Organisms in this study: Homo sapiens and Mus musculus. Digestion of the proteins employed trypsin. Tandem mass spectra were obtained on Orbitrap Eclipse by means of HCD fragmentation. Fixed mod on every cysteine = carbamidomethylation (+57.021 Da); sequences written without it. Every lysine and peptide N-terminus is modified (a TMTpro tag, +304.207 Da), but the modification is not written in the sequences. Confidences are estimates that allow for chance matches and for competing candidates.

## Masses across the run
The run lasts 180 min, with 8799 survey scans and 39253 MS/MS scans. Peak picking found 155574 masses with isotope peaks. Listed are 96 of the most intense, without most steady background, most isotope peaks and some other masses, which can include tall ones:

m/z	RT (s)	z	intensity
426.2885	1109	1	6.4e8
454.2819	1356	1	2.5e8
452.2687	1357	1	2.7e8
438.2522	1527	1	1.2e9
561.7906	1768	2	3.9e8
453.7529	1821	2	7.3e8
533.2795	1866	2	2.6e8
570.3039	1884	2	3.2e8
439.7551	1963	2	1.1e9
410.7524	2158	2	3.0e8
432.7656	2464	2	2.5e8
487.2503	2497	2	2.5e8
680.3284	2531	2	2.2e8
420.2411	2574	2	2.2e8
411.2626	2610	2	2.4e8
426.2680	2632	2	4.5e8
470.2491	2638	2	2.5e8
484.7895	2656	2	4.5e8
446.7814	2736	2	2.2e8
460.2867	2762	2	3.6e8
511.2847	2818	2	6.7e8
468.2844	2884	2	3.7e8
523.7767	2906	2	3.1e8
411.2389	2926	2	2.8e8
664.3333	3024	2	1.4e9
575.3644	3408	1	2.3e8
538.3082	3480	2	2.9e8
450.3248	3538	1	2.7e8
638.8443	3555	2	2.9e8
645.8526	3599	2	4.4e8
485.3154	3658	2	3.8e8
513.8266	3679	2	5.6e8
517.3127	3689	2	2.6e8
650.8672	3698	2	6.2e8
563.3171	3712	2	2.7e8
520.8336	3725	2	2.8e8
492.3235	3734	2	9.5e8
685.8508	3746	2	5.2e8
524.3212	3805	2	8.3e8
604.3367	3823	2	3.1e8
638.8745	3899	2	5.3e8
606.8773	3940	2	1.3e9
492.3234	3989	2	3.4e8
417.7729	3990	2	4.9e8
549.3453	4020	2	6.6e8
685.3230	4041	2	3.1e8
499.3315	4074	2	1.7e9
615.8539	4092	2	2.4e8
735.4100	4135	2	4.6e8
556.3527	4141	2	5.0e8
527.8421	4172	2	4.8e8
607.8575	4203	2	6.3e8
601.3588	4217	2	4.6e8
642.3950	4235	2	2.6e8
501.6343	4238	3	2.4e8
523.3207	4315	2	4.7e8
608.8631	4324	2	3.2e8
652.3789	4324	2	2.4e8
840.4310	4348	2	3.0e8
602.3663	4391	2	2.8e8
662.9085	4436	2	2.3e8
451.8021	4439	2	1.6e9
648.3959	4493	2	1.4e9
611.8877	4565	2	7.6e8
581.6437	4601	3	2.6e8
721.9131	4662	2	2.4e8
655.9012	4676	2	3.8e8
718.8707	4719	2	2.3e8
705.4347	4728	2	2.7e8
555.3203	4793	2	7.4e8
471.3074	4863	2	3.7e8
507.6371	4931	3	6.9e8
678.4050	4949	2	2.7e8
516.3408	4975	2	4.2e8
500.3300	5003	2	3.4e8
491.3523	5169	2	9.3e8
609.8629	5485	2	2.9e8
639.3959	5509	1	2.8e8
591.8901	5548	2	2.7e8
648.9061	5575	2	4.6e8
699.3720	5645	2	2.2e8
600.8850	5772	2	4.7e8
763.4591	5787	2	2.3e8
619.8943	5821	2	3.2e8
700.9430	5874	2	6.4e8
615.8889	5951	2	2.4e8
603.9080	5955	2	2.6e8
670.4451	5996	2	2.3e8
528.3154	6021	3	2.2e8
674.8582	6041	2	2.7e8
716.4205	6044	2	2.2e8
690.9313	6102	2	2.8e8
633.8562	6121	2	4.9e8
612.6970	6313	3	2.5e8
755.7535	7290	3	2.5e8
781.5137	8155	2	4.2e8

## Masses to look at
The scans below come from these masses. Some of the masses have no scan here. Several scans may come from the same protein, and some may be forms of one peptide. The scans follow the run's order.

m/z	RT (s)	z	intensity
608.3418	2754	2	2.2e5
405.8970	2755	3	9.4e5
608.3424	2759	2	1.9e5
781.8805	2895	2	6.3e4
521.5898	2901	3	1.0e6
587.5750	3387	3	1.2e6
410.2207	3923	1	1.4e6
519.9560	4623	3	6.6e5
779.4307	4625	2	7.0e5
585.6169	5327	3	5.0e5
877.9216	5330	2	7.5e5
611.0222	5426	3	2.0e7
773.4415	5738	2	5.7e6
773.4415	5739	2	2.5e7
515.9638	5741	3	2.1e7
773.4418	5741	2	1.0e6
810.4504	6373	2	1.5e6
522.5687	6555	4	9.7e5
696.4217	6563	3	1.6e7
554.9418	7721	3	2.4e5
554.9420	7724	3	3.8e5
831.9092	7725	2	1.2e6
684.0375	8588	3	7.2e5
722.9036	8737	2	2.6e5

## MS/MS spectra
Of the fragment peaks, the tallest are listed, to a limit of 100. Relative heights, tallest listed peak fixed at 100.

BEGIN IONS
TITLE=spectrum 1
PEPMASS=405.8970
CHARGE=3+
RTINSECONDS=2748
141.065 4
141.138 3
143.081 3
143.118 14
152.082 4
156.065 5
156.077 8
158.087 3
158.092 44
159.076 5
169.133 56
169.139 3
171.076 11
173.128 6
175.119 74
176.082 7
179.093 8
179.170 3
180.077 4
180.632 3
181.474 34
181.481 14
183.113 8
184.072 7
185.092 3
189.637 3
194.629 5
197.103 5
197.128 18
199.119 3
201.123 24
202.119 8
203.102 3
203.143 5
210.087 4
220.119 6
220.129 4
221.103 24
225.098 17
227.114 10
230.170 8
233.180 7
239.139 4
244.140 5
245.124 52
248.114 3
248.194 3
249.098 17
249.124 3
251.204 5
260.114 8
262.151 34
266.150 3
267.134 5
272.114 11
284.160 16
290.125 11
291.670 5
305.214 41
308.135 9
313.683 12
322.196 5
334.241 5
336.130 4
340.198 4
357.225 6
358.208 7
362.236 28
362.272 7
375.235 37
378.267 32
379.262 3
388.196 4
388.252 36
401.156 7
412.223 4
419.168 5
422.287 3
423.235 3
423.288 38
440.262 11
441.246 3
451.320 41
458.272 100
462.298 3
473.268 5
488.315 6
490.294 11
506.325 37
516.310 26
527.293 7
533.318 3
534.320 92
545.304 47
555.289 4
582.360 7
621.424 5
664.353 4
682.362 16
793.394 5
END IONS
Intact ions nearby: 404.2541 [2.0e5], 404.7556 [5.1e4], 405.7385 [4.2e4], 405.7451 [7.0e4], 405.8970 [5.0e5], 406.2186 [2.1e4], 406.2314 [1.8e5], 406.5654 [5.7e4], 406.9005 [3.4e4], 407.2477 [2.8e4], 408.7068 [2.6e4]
Ranking: {"TQHST(-h2o)LSR": "strong"}
From: Syntaxin-1B (Stx1b, P61264) (or a close relative)
What each peak is:
y4	458.272
b2	534.320
y1	175.119
T(-h2o)L-CO internal	169.133
y2-NH3	245.124
y5	545.304
y1-NH3	158.092
whole tag	305.214
a2	506.325
y3	375.235
y2	262.151
a1	378.267
b2-H2O	516.310
LS internal	201.123
T(-h2o)L internal	197.128
HS internal	225.098
y6	682.362
ST(-h2o)L internal	284.160
y4-H2O	440.262
ST(-h2o) internal	171.076
HST(-h2o)-H2O internal	290.125
HST(-h2o) internal	308.135
LS-H2O internal	183.113
y5-H2O	527.293
y3-NH3	358.208
LS-CO internal	173.128
y3-H2O	357.225
HS-CO internal	197.103
y2-H2O	244.140
y7-NH3	793.394
y6-H2O	664.353
b5-H2O++	412.223
ST(-h2o)-CO internal	143.081
y4-NH3	441.246
ST(-h2o)L-H2O internal	266.150

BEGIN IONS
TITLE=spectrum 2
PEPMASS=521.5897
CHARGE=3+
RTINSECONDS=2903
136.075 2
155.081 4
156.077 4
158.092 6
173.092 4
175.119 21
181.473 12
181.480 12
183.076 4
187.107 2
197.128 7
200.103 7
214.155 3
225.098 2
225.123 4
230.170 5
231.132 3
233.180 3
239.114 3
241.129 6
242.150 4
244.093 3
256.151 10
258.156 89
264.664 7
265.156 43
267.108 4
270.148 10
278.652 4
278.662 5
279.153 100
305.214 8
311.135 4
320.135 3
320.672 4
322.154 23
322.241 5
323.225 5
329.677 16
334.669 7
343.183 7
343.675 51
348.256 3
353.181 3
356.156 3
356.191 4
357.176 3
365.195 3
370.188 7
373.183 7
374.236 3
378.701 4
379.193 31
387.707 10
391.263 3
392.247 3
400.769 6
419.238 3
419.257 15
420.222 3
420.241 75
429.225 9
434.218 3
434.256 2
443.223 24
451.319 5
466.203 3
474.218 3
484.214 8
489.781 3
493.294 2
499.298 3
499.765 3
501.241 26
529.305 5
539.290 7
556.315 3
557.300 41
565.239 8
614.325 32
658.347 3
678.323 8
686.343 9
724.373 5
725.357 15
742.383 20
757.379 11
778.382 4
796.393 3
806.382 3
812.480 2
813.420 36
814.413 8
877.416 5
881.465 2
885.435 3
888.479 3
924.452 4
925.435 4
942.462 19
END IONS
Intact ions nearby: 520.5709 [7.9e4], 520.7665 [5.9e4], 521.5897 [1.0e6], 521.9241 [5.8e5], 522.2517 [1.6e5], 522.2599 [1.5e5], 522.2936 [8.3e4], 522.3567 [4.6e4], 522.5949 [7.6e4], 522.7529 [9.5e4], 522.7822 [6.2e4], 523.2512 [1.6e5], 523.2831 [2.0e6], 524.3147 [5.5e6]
Ranking: {"N(deam)HEAQIQDM(ox)R": "very strong"}
From: Myosin-10 (Myh10, Q61879)
What each peak is:
b2++	279.153
y2-CH4SO	258.156
b1	420.241
b3++	343.675
b2	557.300
y7-CH4SO	813.420
y5-CH4SO	614.325
b4++	379.193
y4-CH4SO	501.241
b5++	443.223
y2	322.154
y1	175.119
y6-CH4SO	742.383
y8-CH4SO	942.462
b4	757.379
b2-H2O++	270.148
b3	686.343
y4	565.239
whole tag	305.214
y5	678.323
b3-H2O++	334.669
y3-CH4SO	373.183
b2-H2O	539.290
b4-H2O++	370.188
AQ internal	200.103
y1-NH3	158.092
y7	877.416
a2	529.305
HE internal	267.108
QI internal	242.150
b5	885.435
IQD internal	357.176
HE-CO internal	239.114
a3	658.347
b6++	499.765
y6	806.382
b5-H2O++	434.218
HEAQ internal	466.203
QI-CO internal	214.155
QD internal	244.093
a1	392.247

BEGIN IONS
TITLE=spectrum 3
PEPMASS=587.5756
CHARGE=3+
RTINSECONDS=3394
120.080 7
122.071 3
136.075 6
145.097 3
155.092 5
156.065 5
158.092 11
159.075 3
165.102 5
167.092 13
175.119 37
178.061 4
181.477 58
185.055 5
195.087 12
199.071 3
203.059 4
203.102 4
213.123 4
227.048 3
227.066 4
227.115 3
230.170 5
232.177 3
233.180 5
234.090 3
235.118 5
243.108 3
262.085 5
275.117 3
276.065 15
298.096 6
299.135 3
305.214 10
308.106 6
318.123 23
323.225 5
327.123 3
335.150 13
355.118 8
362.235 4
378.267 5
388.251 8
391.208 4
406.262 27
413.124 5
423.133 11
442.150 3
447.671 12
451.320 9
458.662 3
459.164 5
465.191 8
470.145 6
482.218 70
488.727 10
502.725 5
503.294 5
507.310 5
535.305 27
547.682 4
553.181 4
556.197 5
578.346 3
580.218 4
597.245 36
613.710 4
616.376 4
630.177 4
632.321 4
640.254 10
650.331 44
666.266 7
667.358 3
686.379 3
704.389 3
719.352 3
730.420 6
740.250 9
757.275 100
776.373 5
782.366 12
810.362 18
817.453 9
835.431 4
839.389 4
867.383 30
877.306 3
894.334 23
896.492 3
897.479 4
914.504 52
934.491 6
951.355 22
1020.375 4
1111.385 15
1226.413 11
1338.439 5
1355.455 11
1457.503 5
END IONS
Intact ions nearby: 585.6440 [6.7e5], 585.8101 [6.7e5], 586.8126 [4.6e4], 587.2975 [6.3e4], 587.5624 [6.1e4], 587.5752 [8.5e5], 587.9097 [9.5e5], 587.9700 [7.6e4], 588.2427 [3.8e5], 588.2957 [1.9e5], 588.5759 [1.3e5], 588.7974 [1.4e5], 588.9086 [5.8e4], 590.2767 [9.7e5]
Ranking: {"TEDCGHCDFCR": "very strong"}
From: CXXC-type zinc finger protein 1 (Cxxc1, Q9CWW7)
What each peak is:
y5	757.275
y3	482.218
b3	650.331
y1	175.119
y4	597.245
b5	867.383
b2	535.305
b1	406.262
y6	894.334
y2-NH3	318.123
y7	951.355
b4	810.362
DC internal	276.065
y8	1111.385
GH-CO internal	167.092
y2	335.150
a4	782.366
y6++	447.671
GH internal	195.087
y10	1355.455
y9	1226.413
CDF internal	423.133
y1-NH3	158.092
whole tag	305.214
b8++	640.254
y5-NH3	740.250
CGH internal	355.118
y3-NH3	465.191
F immonium	120.080
DCGH internal	470.145
FC internal	308.106
HC internal	298.096
y8++	556.197
b6++	502.725
a1	378.267
a2	507.310
y10-NH3	1338.439
HCD internal	413.124
a5	839.389
b3-H2O	632.321
y9++	613.710
y4-NH3	580.218
y8-NH3++	547.682
y6-NH3	877.306

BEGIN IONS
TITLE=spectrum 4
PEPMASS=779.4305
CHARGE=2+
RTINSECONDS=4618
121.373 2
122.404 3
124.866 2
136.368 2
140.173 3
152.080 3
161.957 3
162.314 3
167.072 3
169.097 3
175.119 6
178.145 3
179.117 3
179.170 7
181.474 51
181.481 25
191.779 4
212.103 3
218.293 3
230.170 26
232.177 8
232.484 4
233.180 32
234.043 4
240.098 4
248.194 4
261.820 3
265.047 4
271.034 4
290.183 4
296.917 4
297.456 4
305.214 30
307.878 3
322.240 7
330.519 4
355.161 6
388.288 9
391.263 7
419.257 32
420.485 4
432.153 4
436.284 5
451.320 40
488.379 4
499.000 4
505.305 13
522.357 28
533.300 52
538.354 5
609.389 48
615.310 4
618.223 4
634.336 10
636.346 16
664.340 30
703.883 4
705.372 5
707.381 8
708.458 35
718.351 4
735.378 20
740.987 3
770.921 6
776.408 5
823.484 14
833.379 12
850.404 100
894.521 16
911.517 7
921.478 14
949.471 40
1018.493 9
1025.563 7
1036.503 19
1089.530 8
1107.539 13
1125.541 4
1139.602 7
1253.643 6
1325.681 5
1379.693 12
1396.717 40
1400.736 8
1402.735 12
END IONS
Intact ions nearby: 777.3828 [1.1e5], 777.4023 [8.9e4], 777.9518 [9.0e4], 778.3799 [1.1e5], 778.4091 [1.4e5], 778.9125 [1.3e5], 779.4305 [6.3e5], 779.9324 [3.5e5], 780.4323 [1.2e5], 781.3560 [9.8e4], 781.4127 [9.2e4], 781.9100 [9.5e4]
Ranking: {"NNMADVSAK": "very strong"}
From: RUS family member 1 (Rusf1, Q91W34)
What each peak is:
b5	850.404
b2	533.300
y3	609.389
b6	949.471
y1	451.320
y4	708.458
b1	419.257
whole tag	305.214
b3	664.340
y2	522.357
b4	735.378
b7	1036.503
y6	894.521
a3	636.346
y5	823.484
a6	921.478
b8	1107.539
a2	505.305
b5-NH3	833.379
b7-H2O	1018.493
b8-H2O	1089.530
a4	707.381
a1	391.263
y8	1139.602
y7	1025.563
precursor-NH3++	770.921
NMAD internal	432.153
b4-NH3	718.351

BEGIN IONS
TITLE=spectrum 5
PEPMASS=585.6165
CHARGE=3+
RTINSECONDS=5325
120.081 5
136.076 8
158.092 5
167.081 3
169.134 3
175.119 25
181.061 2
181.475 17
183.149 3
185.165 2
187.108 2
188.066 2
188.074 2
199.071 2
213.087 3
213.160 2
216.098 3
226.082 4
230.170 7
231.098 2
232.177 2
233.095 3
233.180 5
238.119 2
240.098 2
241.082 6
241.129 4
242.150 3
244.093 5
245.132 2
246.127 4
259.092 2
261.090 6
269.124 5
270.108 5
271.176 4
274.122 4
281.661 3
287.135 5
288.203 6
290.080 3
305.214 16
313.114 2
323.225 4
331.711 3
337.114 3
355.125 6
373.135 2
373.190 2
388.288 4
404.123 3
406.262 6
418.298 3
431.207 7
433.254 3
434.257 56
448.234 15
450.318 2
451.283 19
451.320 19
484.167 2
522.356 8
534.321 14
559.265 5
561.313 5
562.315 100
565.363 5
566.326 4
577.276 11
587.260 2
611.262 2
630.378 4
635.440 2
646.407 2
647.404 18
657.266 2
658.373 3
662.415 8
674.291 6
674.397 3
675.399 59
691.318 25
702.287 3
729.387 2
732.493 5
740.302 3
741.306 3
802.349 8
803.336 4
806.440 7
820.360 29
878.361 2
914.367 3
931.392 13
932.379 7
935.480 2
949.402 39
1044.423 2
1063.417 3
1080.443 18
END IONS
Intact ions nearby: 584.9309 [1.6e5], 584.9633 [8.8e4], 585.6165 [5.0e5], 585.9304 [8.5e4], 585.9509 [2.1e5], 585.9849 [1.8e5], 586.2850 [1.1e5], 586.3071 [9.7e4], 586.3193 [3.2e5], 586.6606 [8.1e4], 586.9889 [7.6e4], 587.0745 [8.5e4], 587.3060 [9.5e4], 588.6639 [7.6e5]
Ranking: {"EQLMEENECLR": "very strong"}
From: Bridge-like lipid transfer protein family member 3B (Bltp3b, A2RSJ4)
What each peak is:
b2	562.315
b3	675.399
b1	434.257
y7	949.402
y6	820.360
y5	691.318
y1	175.119
a3	647.404
y8	1080.443
whole tag	305.214
y3	448.234
a2	534.321
y7-H2O	931.392
y4	577.276
y6-H2O	802.349
b4	806.440
y7-NH3	932.379
y3-NH3	431.207
EEN-H2O internal	355.125
y2	288.203
y5-NH3	674.291
EE-H2O internal	241.082
a1	406.262
ME internal	261.090
y4-H2O	559.265
EN internal	244.093
y1-NH3	158.092
CL-CO internal	246.127
y2-NH3	271.176
CL internal	274.122
y6-NH3	803.336
EN-H2O internal	226.082
ME-CO internal	233.095
b3-NH3	658.373
y8-NH3	1063.417
EC internal	290.080
EN-CO internal	216.098
QL internal	242.150
NEC internal	404.123
EEN internal	373.135
EE internal	259.092
LM internal	245.132
b5	935.480
EE-CO internal	231.098
QLM internal	373.190

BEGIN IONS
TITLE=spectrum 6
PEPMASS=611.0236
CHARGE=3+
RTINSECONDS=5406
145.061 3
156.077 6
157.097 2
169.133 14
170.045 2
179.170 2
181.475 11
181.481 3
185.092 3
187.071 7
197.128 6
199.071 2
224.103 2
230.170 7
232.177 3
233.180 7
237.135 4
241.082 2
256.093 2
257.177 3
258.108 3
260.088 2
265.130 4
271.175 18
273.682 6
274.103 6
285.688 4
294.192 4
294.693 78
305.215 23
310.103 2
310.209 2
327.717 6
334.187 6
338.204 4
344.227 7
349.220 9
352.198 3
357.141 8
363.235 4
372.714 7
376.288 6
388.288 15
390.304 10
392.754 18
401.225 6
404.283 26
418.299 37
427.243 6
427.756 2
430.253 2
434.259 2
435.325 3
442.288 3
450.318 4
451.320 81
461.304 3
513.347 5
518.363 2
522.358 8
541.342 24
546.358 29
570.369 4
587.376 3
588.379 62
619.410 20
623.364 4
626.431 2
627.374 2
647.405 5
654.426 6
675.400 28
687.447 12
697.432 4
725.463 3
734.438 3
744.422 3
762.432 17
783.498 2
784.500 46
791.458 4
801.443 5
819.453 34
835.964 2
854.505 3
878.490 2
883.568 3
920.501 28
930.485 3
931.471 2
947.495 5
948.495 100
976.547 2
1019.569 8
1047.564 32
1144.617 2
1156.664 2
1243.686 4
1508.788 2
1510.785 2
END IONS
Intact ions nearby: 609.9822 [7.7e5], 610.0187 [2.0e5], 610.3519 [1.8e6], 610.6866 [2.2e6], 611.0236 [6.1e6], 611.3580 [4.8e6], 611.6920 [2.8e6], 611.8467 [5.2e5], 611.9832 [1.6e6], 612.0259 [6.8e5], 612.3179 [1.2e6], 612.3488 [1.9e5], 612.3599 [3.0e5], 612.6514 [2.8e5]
Ranking: {"LQESGEVPVHK": "very strong"}
From: Protein lin-7 homolog A (Lin7a, Q8JZS0)
What each peak is:
b6	948.495
y1	451.320
y2++	294.693
y2	588.379
y4	784.500
b1	418.299
b5	819.453
b7	1047.564
b2	546.358
b3	675.400
a6	920.501
whole tag	305.215
y4++	392.754
b4	762.432
VP-CO internal	169.133
y3	687.447
a1	390.304
a7	1019.569
GE internal	187.071
y3++	344.227
ESG internal	274.103
PVH internal	334.187
VP internal	197.128
b5-H2O	801.443
a3	647.405
VH internal	237.135
y2-H2O	570.369
b9	1243.686
a5	791.458
b6-H2O	930.485
y5	883.568
a4	734.438
b4-H2O	744.422
y5++	442.288
SG internal	145.061
QE internal	258.108
a2	518.363
b6-NH3	931.471
b8	1144.617
ESG-H2O internal	256.093
y8	1156.664

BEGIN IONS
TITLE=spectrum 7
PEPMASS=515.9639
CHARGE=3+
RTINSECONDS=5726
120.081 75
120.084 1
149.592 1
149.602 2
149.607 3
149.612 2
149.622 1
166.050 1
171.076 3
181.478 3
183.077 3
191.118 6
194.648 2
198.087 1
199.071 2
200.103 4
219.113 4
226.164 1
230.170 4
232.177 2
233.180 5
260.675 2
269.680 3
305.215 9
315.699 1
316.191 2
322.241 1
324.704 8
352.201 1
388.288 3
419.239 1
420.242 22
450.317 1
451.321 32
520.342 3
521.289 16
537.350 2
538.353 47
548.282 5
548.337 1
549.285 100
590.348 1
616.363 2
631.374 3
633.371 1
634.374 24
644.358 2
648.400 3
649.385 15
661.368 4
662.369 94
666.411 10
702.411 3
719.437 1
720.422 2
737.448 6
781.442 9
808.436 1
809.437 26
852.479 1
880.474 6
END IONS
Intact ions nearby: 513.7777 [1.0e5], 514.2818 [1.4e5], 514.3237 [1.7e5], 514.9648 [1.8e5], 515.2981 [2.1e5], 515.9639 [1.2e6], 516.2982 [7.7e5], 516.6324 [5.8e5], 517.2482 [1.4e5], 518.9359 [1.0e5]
Ranking: {"DEIFAQSK": "very strong"}
From: Myosin-10 (Myh10, Q61879)
What each peak is:
b2	549.285
b3	662.369
F immonium	120.081
y2	538.353
y1	451.321
b4	809.437
a3	634.374
b1	420.242
a2	521.289
y3-NH3	649.385
y3	666.411
whole tag	305.215
a4	781.442
y3-H2O++	324.704
y4	737.448
b5	880.474
FA-CO internal	191.118
AQ internal	200.103
FA internal	219.113
y2-H2O	520.342
y3-H2O	648.400
y2++	269.680
y4-NH3	720.422
b3-H2O	644.358
y2-H2O++	260.675
y1++	226.164
y4-H2O	719.437
a5	852.479

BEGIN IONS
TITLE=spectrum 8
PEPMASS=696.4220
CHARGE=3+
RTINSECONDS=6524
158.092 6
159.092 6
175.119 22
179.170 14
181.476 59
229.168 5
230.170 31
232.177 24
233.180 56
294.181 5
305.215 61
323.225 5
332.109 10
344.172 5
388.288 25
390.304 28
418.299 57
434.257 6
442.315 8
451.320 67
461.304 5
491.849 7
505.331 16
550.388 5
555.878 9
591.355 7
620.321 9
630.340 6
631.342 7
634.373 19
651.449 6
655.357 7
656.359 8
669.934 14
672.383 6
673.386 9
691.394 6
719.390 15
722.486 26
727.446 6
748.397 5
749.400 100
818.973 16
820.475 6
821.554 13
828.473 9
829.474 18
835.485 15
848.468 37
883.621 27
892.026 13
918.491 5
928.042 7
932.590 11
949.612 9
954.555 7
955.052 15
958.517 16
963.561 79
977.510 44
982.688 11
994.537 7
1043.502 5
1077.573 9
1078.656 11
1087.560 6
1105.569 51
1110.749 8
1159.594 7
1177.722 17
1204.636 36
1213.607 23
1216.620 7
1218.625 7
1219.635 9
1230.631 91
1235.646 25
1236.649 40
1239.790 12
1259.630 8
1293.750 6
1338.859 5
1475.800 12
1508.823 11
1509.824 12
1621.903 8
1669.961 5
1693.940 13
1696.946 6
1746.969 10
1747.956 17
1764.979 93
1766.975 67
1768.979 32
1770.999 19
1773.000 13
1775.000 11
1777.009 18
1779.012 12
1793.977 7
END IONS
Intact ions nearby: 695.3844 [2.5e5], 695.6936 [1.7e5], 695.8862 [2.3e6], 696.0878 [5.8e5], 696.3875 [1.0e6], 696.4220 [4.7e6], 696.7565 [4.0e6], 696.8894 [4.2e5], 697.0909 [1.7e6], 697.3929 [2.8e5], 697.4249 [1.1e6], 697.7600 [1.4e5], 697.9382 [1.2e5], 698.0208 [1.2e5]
Ranking: {"LSEDVEQVKK": "very strong"}
From: Syntaxin-1B (Stx1b, P61264)
What each peak is:
b4	749.400
y1	451.320
whole tag	305.215
b1	418.299
b7	1105.569
b6	977.510
b5	848.468
b8	1204.636
a1	390.304
y2	883.621
b3	634.373
b2	505.331
b9++	818.973
y9++	835.485
y6++	669.934
y5	1239.790
y3	982.688
SED internal	332.109
y4++	555.878
a7	1077.573
y4	1110.749
y2++	442.315
y3++	491.849
a5	820.475
b7-H2O	1087.560
y7++	727.446
y9	1669.961
y6	1338.859

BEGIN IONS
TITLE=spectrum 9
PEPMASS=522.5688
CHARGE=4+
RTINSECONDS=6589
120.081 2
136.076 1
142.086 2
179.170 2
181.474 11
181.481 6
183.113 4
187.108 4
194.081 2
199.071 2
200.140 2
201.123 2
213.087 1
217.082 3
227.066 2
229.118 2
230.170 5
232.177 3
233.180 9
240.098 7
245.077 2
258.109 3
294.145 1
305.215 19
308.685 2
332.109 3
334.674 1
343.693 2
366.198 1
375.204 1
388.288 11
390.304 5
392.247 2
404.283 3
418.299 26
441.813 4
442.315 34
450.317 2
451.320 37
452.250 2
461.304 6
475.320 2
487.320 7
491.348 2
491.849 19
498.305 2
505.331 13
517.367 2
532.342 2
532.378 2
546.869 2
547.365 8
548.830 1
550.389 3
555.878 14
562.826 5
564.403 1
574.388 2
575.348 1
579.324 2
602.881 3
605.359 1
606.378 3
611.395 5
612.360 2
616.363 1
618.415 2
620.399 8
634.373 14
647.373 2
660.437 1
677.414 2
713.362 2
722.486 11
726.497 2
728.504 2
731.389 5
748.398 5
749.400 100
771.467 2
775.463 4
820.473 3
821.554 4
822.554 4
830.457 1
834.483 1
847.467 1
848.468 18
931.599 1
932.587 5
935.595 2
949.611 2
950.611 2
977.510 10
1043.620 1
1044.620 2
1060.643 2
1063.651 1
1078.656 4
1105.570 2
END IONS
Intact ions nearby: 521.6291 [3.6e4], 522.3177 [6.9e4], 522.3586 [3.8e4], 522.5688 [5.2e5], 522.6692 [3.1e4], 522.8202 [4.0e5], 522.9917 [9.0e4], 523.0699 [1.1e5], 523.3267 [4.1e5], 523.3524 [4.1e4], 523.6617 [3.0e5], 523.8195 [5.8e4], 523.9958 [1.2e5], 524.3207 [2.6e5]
Same neutral mass as scan 8, in a different charge state. Recurring here: that scan's b4, b5, b6, b7, y1, y2++, y3++ and y4++.
Ranking: {"LSEDVEQVKK": "very strong"}
From: Syntaxin-1B (Stx1b, P61264)
What each peak is:
b4	749.400
y1	451.320
y2++	442.315
b1	418.299
y3++	491.849
whole tag	305.215
b5	848.468
y4++	555.878
b3	634.373
b2	505.331
b6	977.510
y4-NH3++	547.365
y5++	620.399
b2-H2O	487.320
EQ-H2O internal	240.098
a1	390.304
y5-H2O++	611.395
b4-H2O	731.389
SED internal	332.109
EQ internal	258.109
a5	820.473
a3	606.378
SE internal	217.082
VE internal	229.118
ED internal	245.077
b7	1105.570
SE-H2O internal	199.071
ED-H2O internal	227.066
VK internal	532.378
VE-CO internal	201.123
b3-H2O	616.363
b5-H2O	830.457
QVK internal	660.437

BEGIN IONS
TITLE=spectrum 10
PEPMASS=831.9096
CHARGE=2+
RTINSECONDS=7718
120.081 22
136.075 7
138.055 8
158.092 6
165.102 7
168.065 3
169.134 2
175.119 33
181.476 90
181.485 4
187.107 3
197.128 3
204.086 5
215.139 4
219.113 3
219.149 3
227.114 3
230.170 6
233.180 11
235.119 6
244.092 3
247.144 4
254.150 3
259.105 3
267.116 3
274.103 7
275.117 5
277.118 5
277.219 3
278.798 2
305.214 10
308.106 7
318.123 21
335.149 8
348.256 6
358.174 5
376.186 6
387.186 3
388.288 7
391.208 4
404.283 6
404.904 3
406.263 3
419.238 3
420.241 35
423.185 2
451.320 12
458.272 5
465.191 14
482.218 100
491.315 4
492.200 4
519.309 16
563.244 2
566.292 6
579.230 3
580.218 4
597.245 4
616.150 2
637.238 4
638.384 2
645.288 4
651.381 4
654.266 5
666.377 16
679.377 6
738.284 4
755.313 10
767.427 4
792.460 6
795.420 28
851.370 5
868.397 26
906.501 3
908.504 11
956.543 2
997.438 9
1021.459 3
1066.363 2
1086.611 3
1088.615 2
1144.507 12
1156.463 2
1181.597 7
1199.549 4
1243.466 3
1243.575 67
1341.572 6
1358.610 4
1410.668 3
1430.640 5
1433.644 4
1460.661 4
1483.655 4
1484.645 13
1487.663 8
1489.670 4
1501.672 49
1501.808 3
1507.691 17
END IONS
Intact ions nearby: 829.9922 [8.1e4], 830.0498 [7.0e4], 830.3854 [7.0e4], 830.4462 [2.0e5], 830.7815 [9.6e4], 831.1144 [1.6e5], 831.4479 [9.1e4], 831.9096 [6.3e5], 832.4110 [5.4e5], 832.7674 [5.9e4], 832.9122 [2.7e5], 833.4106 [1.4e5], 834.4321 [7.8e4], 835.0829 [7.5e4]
Ranking: {"DVFELTGDFCR": "very strong"}
From: CXXC-type zinc finger protein 1 (Cxxc1, Q9CWW7)
What each peak is:
y3	482.218
y10	1243.575
b1	420.241
y1	175.119
b4	795.420
y7	868.397
F immonium	120.081
y2-NH3	318.123
b2	519.309
b3	666.377
y3-NH3	465.191
y9	1144.507
b5	908.504
y6	755.313
whole tag	305.214
y8	997.438
y2	335.149
TGD internal	274.103
FC internal	308.106
b8	1181.597
VFE internal	376.186
y1-NH3	158.092
y5	654.266
y7-NH3	851.370
FE internal	277.118
VFE-H2O internal	358.174
y5-NH3	637.238
y4	597.245
LT internal	215.139
y4-NH3	580.218
a4	767.427
a2	491.315
y6-NH3	738.284
VF internal	247.144
y4-H2O	579.230
LTGD internal	387.186
LT-H2O internal	197.128
VF-CO internal	219.149
FE-H2O internal	259.105
a3	638.384

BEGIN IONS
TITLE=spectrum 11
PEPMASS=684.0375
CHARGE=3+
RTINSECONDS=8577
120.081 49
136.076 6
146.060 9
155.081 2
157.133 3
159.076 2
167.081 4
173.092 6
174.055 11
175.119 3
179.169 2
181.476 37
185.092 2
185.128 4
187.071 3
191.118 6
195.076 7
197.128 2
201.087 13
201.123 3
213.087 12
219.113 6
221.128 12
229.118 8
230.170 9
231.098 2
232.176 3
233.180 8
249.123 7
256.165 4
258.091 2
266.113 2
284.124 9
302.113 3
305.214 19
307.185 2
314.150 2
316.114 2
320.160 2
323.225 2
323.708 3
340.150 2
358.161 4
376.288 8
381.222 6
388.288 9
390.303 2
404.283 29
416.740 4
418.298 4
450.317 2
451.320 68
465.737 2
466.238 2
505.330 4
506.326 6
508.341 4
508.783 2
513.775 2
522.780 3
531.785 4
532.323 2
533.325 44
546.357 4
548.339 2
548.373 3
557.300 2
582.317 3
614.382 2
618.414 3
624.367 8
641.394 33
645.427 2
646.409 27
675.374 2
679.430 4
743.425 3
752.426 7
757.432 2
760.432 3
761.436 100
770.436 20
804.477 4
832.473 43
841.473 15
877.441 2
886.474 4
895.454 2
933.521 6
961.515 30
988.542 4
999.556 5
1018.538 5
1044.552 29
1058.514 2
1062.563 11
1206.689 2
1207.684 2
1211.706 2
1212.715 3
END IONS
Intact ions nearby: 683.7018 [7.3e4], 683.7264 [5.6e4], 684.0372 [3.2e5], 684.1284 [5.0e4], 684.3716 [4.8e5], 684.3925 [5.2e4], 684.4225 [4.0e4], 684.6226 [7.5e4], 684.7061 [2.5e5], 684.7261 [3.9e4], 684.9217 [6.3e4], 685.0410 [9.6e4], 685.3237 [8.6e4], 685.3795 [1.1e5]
Ranking: {"VELDAETFAEW(kyn)K": "strong"}
From: Alpha-N-acetylgalactosaminidase (Naga, Q9QWR8)
What each peak is:
b4	761.436
y1	451.320
F immonium	120.081
b2	533.325
b5	832.473
y2	641.394
b6	961.515
b7-H2O	1044.552
b1	404.283
b3	646.409
y3	770.436
whole tag	305.214
y4	841.473
AE internal	201.087
ET-H2O internal	213.087
TF-CO internal	221.128
b7	1062.563
y2-NH3	624.367
a1	376.288
LD internal	229.118
TF internal	249.123
y3-H2O	752.426
FA-CO internal	191.118
a6	933.521
FA internal	219.113
AE-CO internal	173.092
ELD internal	358.161
a5	804.477
y5	988.542
a2	505.330
LD-CO internal	201.123
DA internal	187.071
b4-H2O	743.425
a3	618.414
ELD-H2O internal	340.150
DA-CO internal	159.076
ET internal	231.098
TFA internal	320.160
DAE internal	316.114

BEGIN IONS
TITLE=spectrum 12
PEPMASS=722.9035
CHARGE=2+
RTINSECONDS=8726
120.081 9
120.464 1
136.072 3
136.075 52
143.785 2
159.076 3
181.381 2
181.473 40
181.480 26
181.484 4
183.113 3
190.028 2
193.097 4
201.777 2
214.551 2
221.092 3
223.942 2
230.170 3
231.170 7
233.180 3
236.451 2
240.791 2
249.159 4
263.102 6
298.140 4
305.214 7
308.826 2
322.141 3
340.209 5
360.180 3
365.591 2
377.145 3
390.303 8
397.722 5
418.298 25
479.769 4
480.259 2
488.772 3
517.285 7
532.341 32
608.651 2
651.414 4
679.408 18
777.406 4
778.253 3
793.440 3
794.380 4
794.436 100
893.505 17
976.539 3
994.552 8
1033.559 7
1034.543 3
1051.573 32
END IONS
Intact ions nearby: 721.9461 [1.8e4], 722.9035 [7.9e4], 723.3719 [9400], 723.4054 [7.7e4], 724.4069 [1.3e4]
Ranking: {"INFDVTGYIV": "very strong"}
From: Myosin-10 (Myh10, Q61879) (or a close relative)
What each peak is:
b4	794.436
Y immonium	136.075
b7	1051.573
b2	532.341
b1	418.298
b3	679.408
b5	893.505
F immonium	120.081
b6	994.552
a1	390.303
y2	231.170
whole tag	305.214
b7-H2O	1033.559
FD internal	263.102
a3	651.414
GY-CO internal	193.097
b4-NH3	777.406
b7-NH3	1034.543
NFD internal	377.145
TG internal	159.076
GY internal	221.092
b6-H2O	976.539
TGY internal	322.141

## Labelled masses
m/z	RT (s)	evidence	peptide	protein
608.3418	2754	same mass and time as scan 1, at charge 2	TQHST(-h2o)LSR	Stx1b (or a close relative)
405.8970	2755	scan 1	TQHST(-h2o)LSR	Stx1b (or a close relative)
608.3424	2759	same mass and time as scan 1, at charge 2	TQHST(-h2o)LSR	Stx1b (or a close relative)
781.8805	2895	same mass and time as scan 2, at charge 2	N(deam)HEAQIQDM(ox)R	Myh10
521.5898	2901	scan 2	N(deam)HEAQIQDM(ox)R	Myh10
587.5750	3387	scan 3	TEDCGHCDFCR	Cxxc1
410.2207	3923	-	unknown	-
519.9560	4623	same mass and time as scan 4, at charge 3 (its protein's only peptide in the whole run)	NNMADVSAK	Rusf1 (rests on one peptide)
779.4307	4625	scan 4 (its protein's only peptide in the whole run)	NNMADVSAK	Rusf1 (rests on one peptide)
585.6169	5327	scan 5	EQLMEENECLR	Bltp3b
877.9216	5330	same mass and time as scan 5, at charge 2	EQLMEENECLR	Bltp3b
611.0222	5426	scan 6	LQESGEVPVHK	Lin7a
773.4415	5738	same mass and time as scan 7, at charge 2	DEIFAQSK	Myh10
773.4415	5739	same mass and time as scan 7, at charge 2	DEIFAQSK	Myh10
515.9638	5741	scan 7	DEIFAQSK	Myh10
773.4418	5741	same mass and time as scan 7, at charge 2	DEIFAQSK	Myh10
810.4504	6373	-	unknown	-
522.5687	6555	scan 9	LSEDVEQVKK	Stx1b
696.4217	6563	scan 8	LSEDVEQVKK	Stx1b
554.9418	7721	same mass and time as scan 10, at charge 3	DVFELTGDFCR	Cxxc1
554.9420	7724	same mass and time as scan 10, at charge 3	DVFELTGDFCR	Cxxc1
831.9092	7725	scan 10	DVFELTGDFCR	Cxxc1
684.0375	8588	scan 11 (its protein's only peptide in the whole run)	VELDAETFAEW(kyn)K	Naga (rests on one peptide)
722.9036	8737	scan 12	INFDVTGYIV	Myh10 (or a close relative)

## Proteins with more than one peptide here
- Scans 1, 8 and 9: 2 peptides of Syntaxin-1B (Stx1b, P61264). These scans cover residues 46-55 and 117-124 of its 288 residues. 1 of the peptides could also come from a close relative.
- Scans 2, 7 and 12: 3 peptides of Myosin-10 (Myh10, Q61879). These scans cover residues 248-257, 1189-1198 and 1669-1676 of its 1976 residues. 1 of the peptides could also come from a close relative.
- Scans 3 and 10: 2 peptides of CXXC-type zinc finger protein 1 (Cxxc1, Q9CWW7). These scans cover residues 182-192 and 575-585 of its 660 residues.